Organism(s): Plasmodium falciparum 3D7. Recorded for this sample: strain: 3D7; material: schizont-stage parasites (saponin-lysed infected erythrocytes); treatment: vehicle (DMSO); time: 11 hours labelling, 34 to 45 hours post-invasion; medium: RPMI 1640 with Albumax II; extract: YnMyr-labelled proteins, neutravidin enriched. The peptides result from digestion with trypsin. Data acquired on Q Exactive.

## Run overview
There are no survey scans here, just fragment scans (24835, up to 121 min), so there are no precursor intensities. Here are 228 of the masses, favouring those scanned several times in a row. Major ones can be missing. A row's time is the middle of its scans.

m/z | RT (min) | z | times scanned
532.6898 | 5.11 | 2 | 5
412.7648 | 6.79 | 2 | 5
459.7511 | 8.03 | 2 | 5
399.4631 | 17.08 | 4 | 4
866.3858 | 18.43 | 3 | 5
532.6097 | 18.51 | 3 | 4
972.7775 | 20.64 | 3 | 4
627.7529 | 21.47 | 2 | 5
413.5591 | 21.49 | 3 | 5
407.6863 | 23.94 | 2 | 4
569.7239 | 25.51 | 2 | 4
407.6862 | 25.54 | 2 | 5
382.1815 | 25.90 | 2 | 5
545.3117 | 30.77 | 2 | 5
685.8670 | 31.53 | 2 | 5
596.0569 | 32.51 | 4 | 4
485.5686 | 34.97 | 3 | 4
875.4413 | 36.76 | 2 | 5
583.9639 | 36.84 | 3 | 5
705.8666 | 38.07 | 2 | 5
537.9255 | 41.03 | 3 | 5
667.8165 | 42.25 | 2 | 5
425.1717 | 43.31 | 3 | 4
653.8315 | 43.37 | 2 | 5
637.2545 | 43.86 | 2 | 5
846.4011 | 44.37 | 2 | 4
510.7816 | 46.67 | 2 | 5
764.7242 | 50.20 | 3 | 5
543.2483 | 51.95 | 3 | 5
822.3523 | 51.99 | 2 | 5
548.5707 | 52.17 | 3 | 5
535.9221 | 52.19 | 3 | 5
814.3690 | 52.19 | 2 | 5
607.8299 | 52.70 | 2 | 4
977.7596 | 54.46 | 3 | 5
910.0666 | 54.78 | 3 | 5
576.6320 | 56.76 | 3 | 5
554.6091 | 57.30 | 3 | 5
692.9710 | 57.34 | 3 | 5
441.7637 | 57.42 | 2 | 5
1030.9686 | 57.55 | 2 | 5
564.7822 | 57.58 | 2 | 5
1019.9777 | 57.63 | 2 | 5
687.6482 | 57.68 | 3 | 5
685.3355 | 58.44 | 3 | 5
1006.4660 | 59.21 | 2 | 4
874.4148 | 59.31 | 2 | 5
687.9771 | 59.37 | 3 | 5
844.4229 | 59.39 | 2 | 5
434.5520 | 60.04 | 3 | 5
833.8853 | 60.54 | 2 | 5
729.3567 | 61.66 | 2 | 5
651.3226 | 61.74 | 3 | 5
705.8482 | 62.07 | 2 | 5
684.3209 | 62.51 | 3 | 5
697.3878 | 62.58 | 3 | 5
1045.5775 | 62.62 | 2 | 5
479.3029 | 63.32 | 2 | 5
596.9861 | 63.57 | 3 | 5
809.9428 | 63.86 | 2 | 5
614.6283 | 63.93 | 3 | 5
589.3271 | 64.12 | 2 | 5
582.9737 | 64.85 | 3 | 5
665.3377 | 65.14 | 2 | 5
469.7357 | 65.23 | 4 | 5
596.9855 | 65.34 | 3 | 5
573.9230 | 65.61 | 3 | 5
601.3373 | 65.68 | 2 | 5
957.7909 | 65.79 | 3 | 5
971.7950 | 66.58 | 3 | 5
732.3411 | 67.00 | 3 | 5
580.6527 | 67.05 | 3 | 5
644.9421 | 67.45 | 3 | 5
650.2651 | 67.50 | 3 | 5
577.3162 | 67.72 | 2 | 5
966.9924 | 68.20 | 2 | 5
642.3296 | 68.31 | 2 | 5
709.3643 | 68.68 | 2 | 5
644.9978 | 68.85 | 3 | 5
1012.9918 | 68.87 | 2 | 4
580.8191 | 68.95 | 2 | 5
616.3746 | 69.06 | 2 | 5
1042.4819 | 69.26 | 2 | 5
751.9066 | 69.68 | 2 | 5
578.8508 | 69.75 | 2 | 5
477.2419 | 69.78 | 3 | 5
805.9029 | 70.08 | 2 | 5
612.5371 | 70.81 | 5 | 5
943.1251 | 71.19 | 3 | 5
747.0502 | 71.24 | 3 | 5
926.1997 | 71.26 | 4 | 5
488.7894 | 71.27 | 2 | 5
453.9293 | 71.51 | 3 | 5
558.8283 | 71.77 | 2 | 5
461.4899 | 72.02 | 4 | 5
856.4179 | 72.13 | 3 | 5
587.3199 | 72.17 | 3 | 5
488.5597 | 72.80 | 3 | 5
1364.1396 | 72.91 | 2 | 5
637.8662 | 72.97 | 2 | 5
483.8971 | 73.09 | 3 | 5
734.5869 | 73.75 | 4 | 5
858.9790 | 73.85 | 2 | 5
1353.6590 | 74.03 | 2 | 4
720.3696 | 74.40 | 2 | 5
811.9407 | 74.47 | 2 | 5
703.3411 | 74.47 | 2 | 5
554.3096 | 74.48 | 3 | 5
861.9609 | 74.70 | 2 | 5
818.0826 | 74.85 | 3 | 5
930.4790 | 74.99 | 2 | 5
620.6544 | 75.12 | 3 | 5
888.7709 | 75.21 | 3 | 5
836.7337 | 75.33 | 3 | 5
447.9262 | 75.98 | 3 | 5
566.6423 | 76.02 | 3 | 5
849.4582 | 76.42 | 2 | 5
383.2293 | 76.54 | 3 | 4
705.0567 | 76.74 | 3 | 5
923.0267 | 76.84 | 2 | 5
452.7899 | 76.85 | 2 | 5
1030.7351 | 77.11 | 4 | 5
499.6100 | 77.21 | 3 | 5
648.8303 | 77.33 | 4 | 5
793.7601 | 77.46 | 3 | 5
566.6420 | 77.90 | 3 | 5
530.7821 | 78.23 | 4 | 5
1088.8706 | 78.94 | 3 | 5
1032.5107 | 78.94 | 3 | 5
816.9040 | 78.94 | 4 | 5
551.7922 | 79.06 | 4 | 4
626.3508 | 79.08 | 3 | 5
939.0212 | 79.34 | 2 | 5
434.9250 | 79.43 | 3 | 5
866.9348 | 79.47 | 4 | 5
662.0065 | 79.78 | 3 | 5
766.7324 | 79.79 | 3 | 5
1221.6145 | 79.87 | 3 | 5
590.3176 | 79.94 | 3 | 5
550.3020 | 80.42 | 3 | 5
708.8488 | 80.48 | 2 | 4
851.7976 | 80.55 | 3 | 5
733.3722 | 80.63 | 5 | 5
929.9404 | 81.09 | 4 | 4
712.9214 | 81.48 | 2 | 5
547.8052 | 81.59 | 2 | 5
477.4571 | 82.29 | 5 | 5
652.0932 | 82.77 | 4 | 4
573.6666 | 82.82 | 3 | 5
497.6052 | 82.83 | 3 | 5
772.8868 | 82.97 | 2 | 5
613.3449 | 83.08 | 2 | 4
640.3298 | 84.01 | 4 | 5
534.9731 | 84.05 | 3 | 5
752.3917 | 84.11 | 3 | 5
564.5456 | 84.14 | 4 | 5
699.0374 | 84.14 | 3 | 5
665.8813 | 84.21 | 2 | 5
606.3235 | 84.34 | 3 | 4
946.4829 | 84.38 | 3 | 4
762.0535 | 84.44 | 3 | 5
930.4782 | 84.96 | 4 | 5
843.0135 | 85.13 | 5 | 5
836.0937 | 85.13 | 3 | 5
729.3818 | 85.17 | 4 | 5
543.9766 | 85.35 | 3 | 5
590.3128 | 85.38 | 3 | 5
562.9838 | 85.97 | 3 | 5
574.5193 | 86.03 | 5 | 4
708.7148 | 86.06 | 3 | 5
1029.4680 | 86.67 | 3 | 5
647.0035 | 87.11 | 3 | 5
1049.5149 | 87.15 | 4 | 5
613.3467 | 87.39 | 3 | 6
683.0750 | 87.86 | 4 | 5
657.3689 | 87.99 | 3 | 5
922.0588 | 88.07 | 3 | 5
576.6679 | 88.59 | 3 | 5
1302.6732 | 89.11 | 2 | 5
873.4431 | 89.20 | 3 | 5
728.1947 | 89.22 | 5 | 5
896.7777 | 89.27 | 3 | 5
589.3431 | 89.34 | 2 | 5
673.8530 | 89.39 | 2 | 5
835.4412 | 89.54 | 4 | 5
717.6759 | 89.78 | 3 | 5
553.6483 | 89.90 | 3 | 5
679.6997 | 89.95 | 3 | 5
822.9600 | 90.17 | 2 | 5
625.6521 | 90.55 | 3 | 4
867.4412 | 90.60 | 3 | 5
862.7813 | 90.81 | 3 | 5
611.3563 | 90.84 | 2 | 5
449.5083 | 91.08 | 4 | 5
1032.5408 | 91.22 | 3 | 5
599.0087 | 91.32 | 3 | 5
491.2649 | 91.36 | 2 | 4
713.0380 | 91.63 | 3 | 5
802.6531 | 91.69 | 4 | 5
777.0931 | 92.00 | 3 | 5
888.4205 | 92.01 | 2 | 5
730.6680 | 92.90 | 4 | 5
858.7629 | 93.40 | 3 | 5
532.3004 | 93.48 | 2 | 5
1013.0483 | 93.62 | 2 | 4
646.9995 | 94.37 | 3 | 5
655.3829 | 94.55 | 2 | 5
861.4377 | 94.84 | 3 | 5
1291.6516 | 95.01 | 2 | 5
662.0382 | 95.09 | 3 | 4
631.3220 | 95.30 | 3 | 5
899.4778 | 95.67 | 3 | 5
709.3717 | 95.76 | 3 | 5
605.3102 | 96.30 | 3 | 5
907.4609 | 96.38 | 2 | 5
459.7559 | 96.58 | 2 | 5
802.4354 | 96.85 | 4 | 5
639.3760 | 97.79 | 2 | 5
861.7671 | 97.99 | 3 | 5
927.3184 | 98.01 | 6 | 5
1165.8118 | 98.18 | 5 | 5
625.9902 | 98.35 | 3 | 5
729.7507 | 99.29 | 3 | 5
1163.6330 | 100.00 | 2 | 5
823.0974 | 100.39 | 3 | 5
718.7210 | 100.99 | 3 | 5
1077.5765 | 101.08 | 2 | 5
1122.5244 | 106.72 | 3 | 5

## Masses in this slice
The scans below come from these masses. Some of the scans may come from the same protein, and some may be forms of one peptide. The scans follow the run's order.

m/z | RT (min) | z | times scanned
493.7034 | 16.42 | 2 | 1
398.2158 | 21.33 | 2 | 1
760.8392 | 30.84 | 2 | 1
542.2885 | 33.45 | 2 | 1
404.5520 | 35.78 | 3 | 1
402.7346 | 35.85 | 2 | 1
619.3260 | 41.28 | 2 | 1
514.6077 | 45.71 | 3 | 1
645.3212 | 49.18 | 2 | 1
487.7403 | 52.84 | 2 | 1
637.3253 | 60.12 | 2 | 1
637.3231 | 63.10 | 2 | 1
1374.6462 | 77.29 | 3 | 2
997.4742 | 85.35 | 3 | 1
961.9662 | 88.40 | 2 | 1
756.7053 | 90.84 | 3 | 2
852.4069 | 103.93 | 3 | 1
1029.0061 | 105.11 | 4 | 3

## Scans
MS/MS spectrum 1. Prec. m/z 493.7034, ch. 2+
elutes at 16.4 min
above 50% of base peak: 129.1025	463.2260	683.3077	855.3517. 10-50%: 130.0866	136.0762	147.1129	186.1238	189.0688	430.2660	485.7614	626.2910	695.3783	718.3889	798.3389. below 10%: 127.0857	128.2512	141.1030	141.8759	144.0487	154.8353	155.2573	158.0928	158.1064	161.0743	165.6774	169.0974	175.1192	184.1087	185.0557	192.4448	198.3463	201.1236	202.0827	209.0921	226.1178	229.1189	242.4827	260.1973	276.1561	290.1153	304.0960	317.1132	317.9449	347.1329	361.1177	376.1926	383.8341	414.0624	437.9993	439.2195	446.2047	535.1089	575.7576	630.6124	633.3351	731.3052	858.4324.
Peaks accounted for:
  136.0762 imm Y
  158.0928 y1-NH3
  161.0743 a2
  175.1192 y1
  189.0688 b2
  202.0827 internal-SN
  304.0960 b3
  361.1177 b4
  376.1926 y3
  446.2047 y4-NH3
  463.2260 y4
  626.2910 y5
  683.3077 y6
  798.3389 y7
  855.3517 y8
Interpretation: MGDGYSSNR
How sure: 99%
Next best: none

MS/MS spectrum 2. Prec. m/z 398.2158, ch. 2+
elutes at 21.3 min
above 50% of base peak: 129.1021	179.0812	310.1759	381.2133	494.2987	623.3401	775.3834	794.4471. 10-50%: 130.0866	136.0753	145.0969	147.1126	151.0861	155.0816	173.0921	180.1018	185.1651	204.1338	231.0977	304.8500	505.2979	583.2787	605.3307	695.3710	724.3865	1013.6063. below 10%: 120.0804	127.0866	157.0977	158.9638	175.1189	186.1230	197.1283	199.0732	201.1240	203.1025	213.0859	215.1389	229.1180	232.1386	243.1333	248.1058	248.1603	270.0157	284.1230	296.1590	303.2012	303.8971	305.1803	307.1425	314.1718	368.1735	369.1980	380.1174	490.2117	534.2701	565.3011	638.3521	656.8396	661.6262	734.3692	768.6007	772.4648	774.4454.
Peaks accounted for:
  129.1021 y1-H2O
  130.0866 y1-NH3
  136.0753 imm Y
  145.0969 a2
  147.1126 y1
  155.0816 b2-H2O
  173.0921 b2
  203.1025 internal-TE-CO
  213.0859 internal-TE-H2O
  215.1389 internal-EI-CO
  231.0977 internal-TE
  243.1333 internal-EI
  284.1230 b3-H2O
  296.1590 internal-EIA-H2O
  310.1759 y2
  314.1718 internal-EIA
  381.2133 y3
  494.2987 y4
  605.3307 y5-H2O
  623.3401 y5
  724.3865 y6
Interpretation: ATEIAYK
How sure: 99%
Next best: none

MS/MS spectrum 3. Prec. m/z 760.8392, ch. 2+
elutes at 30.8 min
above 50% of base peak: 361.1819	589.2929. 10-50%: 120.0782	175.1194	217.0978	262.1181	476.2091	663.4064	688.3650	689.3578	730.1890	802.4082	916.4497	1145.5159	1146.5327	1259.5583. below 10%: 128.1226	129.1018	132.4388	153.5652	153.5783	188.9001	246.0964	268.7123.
Peaks accounted for:
  120.0782 imm F
  175.1194 y1
  262.1181 b2
  361.1819 y3
  476.2091 y4
  589.2929 y5
  688.3650 y6
  802.4082 y7
  916.4497 y8
  1145.5159 y10
  1259.5583 y11
Interpretation: FNNNDNNVIDGER
How sure: 99%
Next best: none

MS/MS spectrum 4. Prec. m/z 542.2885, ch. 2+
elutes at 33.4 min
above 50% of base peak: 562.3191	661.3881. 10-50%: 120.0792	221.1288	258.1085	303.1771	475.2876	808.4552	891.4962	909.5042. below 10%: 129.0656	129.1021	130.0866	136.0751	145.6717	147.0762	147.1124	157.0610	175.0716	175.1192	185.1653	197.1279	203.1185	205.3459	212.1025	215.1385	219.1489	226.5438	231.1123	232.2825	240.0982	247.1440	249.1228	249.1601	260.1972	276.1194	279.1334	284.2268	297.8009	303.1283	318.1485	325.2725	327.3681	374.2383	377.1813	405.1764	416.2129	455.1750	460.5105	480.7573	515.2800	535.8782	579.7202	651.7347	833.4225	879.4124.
Peaks accounted for:
  120.0792 imm F
  129.1021 y1-H2O
  130.0866 y1-NH3
  147.0762 a2
  147.1124 y1
  157.0610 b2-H2O
  175.0716 b2
  219.1489 internal-FV-CO
  221.1288 internal-TF-CO
  231.1123 internal-TF-H2O
  247.1440 internal-FV
  249.1228 internal-TF
  258.1085 b3-H2O
  260.1972 y2
  276.1194 b3
  303.1283 internal-STN
  374.2383 y3
  405.1764 b4-H2O
  416.2129 internal-STNI
  475.2876 y4
  562.3191 y5
  661.3881 y6
  808.4552 y7
  891.4962 y8-H2O
  909.5042 y8
Interpretation: SSTFVSTNIK
How sure: 99%
Next best: none

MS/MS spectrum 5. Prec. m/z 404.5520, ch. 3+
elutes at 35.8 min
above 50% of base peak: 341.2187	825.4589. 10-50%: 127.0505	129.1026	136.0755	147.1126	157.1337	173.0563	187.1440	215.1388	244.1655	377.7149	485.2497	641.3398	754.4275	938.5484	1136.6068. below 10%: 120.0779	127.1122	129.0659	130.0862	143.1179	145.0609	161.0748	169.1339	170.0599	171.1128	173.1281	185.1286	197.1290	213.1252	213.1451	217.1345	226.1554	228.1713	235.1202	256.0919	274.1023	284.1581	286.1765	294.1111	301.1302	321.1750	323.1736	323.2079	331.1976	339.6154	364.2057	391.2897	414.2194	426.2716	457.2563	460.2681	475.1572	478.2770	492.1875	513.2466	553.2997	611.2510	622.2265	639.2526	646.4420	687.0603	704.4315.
Peaks accounted for:
  129.1026 y1-H2O
  130.0862 y1-NH3
  136.0755 imm Y
  145.0609 a2
  147.1126 y1
  157.1337 internal-LA-CO
  171.1128 y3^2
  173.0563 b2
  185.1286 internal-LA
  187.1440 internal-TL-CO
  197.1290 internal-TL-H2O
  215.1388 internal-TL
  226.1554 y2-H2O
  235.1202 internal-HP
  244.1655 y2
  256.0919 b3-H2O
  274.1023 b3
  286.1765 internal-TLA
  301.1302 internal-YH
  321.1750 y5^2
  323.2079 y3-H2O
  341.2187 y3
  377.7149 y6^2
  460.2681 y4-H2O
  478.2770 y4
  485.2497 internal-ALYH
  553.2997 b6-H2O
  641.3398 y5
  754.4275 y6
  825.4589 y7
  938.5484 y8
  1136.6068 y10-H2O
Interpretation: GDTLALYHPPK
How sure: 99%
Next best: none

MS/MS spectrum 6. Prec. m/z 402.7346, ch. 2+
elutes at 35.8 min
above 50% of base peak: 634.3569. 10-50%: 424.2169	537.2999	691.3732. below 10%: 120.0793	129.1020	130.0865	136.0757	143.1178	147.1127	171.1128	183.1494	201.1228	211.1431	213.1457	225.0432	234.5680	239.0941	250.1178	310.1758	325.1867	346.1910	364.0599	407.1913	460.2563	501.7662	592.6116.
Peaks accounted for:
  129.1020 y1-H2O
  130.0865 y1-NH3
  136.0757 imm Y
  143.1178 a2
  147.1127 y1
  171.1128 b2
  183.1494 internal-PL-CO
  211.1431 internal-PL
  310.1758 y2
  325.1867 internal-PLN
  346.1910 y6^2
  407.1913 y3-NH3
  424.2169 y3
  537.2999 y4
  634.3569 y5
  691.3732 y6
Interpretation: LGPLNYK
How sure: 99%
Next best: none

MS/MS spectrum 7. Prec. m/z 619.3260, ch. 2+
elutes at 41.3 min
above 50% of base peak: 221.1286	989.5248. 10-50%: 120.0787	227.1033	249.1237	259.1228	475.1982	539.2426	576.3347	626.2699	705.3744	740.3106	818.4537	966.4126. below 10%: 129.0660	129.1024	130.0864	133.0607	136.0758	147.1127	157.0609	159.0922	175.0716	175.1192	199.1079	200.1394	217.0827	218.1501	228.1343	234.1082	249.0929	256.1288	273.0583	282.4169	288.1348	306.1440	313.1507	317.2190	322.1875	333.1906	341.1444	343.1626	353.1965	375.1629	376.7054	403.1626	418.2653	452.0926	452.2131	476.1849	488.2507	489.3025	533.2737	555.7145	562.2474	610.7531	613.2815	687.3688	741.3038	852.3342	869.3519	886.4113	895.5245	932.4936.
Peaks accounted for:
  120.0787 imm F
  129.1024 y1-H2O
  130.0864 y1-NH3
  147.1127 y1
  200.1394 y2-H2O
  217.0827 internal-ES
  218.1501 y2
  221.1286 a2
  228.1343 internal-NL
  249.1237 b2
  288.1348 b3-H2O
  306.1440 b3
  317.2190 y3
  353.1965 y7^2
  403.1626 b4-NH3
  418.2653 y4
  489.3025 y5
  533.2737 b5
  576.3347 y6
  687.3688 y7-H2O
  705.3744 y7
  818.4537 y8
  932.4936 y9
  989.5248 y10
Interpretation: TFGNLESATVAK
How sure: 99%
Next best: none

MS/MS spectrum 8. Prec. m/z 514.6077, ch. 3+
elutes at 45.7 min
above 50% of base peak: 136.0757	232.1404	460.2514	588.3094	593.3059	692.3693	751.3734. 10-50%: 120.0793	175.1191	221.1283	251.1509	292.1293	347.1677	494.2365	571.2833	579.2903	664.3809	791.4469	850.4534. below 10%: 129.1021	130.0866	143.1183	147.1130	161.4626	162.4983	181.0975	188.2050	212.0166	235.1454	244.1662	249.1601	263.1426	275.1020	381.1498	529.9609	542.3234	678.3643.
Peaks accounted for:
  136.0757 imm Y
  175.1191 y1
  232.1404 y2
  251.1509 b2
  292.1293 internal-YQ
  347.1677 y3
  381.1498 internal-HAGD
  460.2514 y4
  494.2365 b5
  571.2833 y5-NH3
  588.3094 y5
  593.3059 b6
  664.3809 a7
  692.3693 b7
  751.3734 y6
  791.4469 b8
Interpretation: IHAGDVVVYQIN[Deamidated]GR
How sure: 99%
Next best: none

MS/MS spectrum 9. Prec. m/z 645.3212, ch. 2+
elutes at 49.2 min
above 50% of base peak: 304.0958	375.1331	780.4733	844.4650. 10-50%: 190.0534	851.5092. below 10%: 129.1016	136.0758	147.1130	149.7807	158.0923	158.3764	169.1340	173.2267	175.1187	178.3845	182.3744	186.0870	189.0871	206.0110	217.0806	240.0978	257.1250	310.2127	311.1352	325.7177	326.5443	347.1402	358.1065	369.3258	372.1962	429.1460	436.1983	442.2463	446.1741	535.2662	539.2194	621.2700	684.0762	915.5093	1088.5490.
Peaks accounted for:
  158.0923 y1-NH3
  175.1187 y1
  186.0870 internal-NA
  190.0534 b1
  240.0978 b2-CH4SO
  257.1250 internal-NAA
  304.0958 b2
  310.2127 internal-PVI
  311.1352 b3-CH4SO
  347.1402 a3
  358.1065 b3-NH3
  372.1962 y4-CH4SO
  375.1331 b3
  429.1460 b4-NH3
  436.1983 y4
  446.1741 b4
  535.2662 y5
  780.4733 y8-CH4SO
  844.4650 y8
  851.5092 y9-CH4SO
  915.5093 y9
Interpretation: [Acetyl]-M[Oxidation]NAAPVIVGGM[Oxidation]R
How sure: 99%
Next best: none

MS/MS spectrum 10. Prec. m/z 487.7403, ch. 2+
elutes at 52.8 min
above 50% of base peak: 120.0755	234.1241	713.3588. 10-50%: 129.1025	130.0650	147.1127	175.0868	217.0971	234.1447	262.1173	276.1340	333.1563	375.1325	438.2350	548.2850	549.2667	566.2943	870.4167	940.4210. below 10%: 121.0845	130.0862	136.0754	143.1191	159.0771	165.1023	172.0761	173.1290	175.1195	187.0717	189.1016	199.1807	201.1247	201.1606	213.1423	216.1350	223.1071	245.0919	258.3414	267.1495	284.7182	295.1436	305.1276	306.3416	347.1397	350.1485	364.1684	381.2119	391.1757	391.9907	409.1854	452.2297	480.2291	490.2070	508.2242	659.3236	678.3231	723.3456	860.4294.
Peaks accounted for:
  129.1025 y1-H2O
  130.0862 y1-NH3
  147.1127 y1
  216.1350 y2-H2O
  234.1241 a2
  234.1447 y2
  245.0919 b2-NH3
  262.1173 b2
  267.1495 internal-FF-CO
  276.1340 internal-FQ
  295.1436 internal-FF
  333.1563 internal-FQG
  381.2119 y3
  391.1757 b3-H2O
  409.1854 b3
  438.2350 y4
  548.2850 y5-H2O
  549.2667 y5-NH3
  566.2943 y5
  713.3588 y6
  860.4294 y7
Interpretation: NFFQGFSK
How sure: 99%
Next best: none

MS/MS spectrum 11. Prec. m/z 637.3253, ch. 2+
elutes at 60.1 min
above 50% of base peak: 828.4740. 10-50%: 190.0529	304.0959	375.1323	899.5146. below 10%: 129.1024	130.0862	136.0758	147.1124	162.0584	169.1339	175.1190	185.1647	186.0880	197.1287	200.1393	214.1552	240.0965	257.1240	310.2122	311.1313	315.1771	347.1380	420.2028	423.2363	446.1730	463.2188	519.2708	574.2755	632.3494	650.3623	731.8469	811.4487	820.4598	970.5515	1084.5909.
Compared with scan 9, the neutral mass is about 15.99 Da lighter. Recurring here: scan 9's b1, b2, b3, b4 and y1. Shifted by that mass: scan 9's y4 to 420.2028, y5 to 519.2708, y8 to 828.4740, y9 to 899.5146.
Peaks accounted for:
  162.0584 a1
  169.1339 internal-PV-CO
  175.1190 y1
  186.0880 internal-NA
  190.0529 b1
  197.1287 internal-PV
  240.0965 b2-CH4SO
  257.1240 internal-NAA
  304.0959 b2
  310.2122 internal-PVI
  347.1380 a3
  375.1323 b3
  420.2028 y4
  446.1730 b4
  519.2708 y5
  632.3494 y6
  811.4487 y8-NH3
  828.4740 y8
  899.5146 y9
  970.5515 y10
  1084.5909 y11
Interpretation: [Acetyl]-M[Oxidation]NAAPVIVGGMR
How sure: 99%
Next best: none

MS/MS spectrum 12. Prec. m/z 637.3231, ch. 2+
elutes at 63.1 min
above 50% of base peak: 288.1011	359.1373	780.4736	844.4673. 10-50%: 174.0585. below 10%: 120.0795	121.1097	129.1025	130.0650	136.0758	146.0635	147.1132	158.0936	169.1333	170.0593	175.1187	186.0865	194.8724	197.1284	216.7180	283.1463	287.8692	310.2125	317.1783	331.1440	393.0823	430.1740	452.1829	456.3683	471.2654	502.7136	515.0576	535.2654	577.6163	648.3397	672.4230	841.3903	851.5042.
Against scan 9, this peptide measures about 16.00 Da lighter. Recurring here: scan 9's y1, y5 and y8. Moved by the same mass: scan 9's b1 to 174.0585, b2 to 288.1011, b3 to 359.1373, b4 to 430.1740.
Peaks accounted for:
  146.0635 a1
  158.0936 y1-NH3
  169.1333 internal-PV-CO
  174.0585 b1
  175.1187 y1
  186.0865 internal-NA
  197.1284 internal-PV
  288.1011 b2
  310.2125 internal-PVI
  331.1440 a3
  359.1373 b3
  430.1740 b4
  471.2654 y5-CH4SO
  535.2654 y5
  780.4736 y8-CH4SO
  844.4673 y8
  851.5042 y9-CH4SO
Interpretation: [Acetyl]-MNAAPVIVGGM[Oxidation]R
How sure: 99%
Next best: none

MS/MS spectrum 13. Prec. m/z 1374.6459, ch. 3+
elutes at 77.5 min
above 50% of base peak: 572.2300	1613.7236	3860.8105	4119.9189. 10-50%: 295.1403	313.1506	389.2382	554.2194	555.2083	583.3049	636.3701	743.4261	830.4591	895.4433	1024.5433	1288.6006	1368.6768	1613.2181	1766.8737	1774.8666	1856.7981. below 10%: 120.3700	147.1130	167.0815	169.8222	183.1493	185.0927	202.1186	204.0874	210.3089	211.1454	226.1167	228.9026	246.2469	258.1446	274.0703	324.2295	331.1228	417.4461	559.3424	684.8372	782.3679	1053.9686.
Peaks accounted for: no assignments
Interpretation: no confident match

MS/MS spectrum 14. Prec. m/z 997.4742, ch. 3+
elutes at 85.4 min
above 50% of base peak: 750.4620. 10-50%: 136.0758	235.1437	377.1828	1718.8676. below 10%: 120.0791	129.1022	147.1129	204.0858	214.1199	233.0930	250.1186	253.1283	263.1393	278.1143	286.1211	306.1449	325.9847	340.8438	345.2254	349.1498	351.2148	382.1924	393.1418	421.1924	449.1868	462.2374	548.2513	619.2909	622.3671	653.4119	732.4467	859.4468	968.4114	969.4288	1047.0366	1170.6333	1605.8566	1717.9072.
Peaks accounted for: no assignments
Interpretation: none found

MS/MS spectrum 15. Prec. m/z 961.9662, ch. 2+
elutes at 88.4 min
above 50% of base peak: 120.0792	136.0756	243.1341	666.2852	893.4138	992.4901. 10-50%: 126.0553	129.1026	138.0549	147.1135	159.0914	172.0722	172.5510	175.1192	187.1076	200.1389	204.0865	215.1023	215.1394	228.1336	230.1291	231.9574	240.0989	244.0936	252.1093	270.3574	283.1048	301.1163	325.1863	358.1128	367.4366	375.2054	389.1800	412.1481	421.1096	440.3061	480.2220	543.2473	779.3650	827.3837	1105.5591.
Peaks accounted for: no assignments
Interpretation: none found

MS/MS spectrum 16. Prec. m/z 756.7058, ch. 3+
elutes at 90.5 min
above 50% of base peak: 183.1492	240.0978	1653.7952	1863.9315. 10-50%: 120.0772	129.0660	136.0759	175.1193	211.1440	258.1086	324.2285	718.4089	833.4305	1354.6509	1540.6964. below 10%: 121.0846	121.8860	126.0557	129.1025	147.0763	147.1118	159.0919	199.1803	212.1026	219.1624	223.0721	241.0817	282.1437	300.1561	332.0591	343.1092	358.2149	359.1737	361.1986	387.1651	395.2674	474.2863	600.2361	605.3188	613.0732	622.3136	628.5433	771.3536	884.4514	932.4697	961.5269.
Peaks accounted for:
  136.0759 imm Y
  159.0919 imm W
  175.1193 y1
  183.1492 internal-PI-CO
  211.1440 internal-PI
  240.0978 b2-H2O
  241.0817 b2-NH3
  258.1086 b2
  300.1561 internal-LAD
  324.2285 internal-PIL
  358.2149 internal-FPI
  361.1986 y2
  387.1651 b3-H2O
  395.2674 internal-PILA
  474.2863 y3
  605.3188 y4
  718.4089 y5
  833.4305 y6
  932.4697 y15^2
  961.5269 y7
  1354.6509 y10
  1540.6964 y12
  1653.7952 y13
  1863.9315 y15
Interpretation: EQFPILADYDDKDLMIWR
How sure: 99%
Next best: none

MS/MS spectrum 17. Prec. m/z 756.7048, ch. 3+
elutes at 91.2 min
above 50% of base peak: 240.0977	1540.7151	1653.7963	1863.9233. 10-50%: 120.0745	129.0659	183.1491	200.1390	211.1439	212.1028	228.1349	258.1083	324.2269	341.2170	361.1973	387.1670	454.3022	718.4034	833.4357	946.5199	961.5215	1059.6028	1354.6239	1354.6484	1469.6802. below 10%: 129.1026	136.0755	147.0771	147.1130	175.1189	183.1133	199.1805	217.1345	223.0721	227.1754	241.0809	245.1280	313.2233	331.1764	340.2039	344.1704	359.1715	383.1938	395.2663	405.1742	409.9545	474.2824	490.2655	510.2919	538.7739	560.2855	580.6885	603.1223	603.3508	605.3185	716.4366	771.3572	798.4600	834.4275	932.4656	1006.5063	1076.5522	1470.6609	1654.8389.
The same precursor as scan 16. Shared peaks include scan 16's y5, y6, y7, y10, y12, y13, y15 and y15^2.
Peaks accounted for:
  136.0755 imm Y
  175.1189 y1
  183.1491 internal-PI-CO
  199.1805 internal-IL-CO
  211.1439 internal-PI
  217.1345 internal-FP-CO
  227.1754 internal-IL
  240.0977 b2-H2O
  241.0809 b2-NH3
  245.1280 internal-FP
  258.1083 b2
  324.2269 internal-PIL
  344.1704 y2-NH3
  361.1973 y2
  387.1670 b3-H2O
  395.2663 internal-PILA
  405.1742 b3
  474.2824 y3
  510.2919 internal-PILAD
  538.7739 y8^2
  605.3185 y4
  718.4034 y5
  833.4357 y6
  932.4656 y15^2
  961.5215 y7
  1076.5522 y8
  1354.6484 y10
  1469.6802 y11
  1540.7151 y12
  1653.7963 y13
  1863.9233 y15
Interpretation: EQFPILADYDDKDLMIWR
How sure: 99%
Next best: none

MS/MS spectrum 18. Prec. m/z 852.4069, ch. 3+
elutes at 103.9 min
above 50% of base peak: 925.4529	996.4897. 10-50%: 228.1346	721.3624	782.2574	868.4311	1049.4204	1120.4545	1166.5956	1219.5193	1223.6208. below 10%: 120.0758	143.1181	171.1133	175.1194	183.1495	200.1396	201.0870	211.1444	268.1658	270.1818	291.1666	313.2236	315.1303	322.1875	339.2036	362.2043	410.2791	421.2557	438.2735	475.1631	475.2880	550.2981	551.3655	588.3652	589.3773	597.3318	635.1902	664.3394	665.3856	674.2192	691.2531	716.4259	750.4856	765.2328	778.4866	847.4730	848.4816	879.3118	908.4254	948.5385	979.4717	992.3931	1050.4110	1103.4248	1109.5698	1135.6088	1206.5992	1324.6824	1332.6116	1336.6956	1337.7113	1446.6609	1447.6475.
Peaks accounted for:
  143.1181 internal-LG-CO
  171.1133 internal-LG
  175.1194 y1
  183.1495 internal-PL-CO
  201.0870 b2
  211.1444 internal-PL
  228.1346 internal-GAV
  268.1658 internal-PLG
  270.1818 internal-VLG
  315.1303 b3
  322.1875 y2
  339.2036 internal-PLGA
  421.2557 y3
  438.2735 internal-PLGAV
  475.1631 b4
  550.2981 y4
  635.1902 b5
  664.3394 y5
  721.3624 y6
  765.2328 b6-NH3
  782.2574 b6
  868.4311 y7
  879.3118 b7
  908.4254 y8-NH3
  925.4529 y8
  979.4717 y9-NH3
  992.3931 b8
  996.4897 y9
  1049.4204 b9
  1103.4248 b10-NH3
  1109.5698 y10
  1120.4545 b10
  1166.5956 y11
  1206.5992 y12-NH3
  1219.5193 b11
  1223.6208 y12
  1332.6116 b12
  1336.6956 y13
  1446.6609 b14
Interpretation: AENC[Carbamidomethyl]C[Carbamidomethyl]FPLGAVLGGIAGFGNEVFR
How sure: 99%
Next best: none

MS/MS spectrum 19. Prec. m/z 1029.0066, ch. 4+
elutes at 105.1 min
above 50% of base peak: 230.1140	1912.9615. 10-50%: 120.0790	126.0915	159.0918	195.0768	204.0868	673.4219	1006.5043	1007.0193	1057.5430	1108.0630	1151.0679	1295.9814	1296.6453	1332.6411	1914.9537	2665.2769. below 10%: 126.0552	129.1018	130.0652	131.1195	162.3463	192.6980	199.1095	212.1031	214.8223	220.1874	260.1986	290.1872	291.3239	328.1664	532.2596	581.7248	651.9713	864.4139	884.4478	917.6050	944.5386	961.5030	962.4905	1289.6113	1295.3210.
Peaks accounted for: no assignments
Interpretation: unidentified

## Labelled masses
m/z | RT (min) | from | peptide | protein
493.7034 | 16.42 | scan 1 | MGDGYSSNR | ATP-dependent zinc metalloprotease FTSH 1 (Q8I526)
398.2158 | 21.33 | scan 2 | ATEIAYK | ATP-dependent zinc metalloprotease FTSH 1 (Q8I526)
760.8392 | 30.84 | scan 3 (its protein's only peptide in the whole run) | FNNNDNNVIDGER | SCD domain-containing protein (Q8IKR4) (rests on one peptide)
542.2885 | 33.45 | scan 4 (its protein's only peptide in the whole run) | SSTFVSTNIK | PFC0225c (rests on one peptide)
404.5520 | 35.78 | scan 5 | GDTLALYHPPK | SEC11
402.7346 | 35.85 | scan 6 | LGPLNYK | ATP-dependent zinc metalloprotease FTSH 1 (Q8I526)
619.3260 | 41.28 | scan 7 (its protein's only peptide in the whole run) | TFGNLESATVAK | RNA-binding protein, putative (C0H5J5) (rests on one peptide)
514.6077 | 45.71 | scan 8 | IHAGDVVVYQIN[Deamidated]GR | SEC11
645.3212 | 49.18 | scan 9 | [Acetyl]-M[Oxidation]NAAPVIVGGM[Oxidation]R | Protein transport protein Sec61 subunit beta (C0H4W6)
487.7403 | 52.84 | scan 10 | NFFQGFSK | EF-hand calcium-binding domain-containing protein, putative (C0H4U9)
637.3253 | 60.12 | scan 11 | [Acetyl]-M[Oxidation]NAAPVIVGGMR | Protein transport protein Sec61 subunit beta (C0H4W6)
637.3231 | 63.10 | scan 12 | [Acetyl]-MNAAPVIVGGM[Oxidation]R | Protein transport protein Sec61 subunit beta (C0H4W6)
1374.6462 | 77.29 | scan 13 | unlabelled | -
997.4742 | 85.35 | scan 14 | unlabelled | -
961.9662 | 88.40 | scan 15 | unlabelled | -
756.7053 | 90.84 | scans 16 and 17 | EQFPILADYDDKDLMIWR | EF-hand calcium-binding domain-containing protein, putative (C0H4U9)
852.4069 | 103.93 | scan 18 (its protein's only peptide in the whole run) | AENC[Carbamidomethyl]C[Carbamidomethyl]FPLGAVLGGIAGFGNEVFR | Uncharacterized protein (Q8I5Q7) (rests on one peptide)
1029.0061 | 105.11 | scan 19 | unlabelled | -

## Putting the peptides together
- Scans 1, 2 and 6: 3 peptides of ATP-dependent zinc metalloprotease FTSH 1 (PF3D7_1239700, Q8I526). These scans cover residues 497-503, 514-520 and 523-531 of its 880 residues.
- Scans 5 and 8: 2 peptides of Signal peptidase complex catalytic subunit SEC11 (SEC11, Q8IE14). These scans cover residues 71-95 of its 184 residues.
- Scans 10, 16 and 17: 2 peptides of EF-hand calcium-binding domain-containing protein, putative (PF3D7_0816400, C0H4U9). These scans cover residues 76-93 and 155-162 of its 233 residues.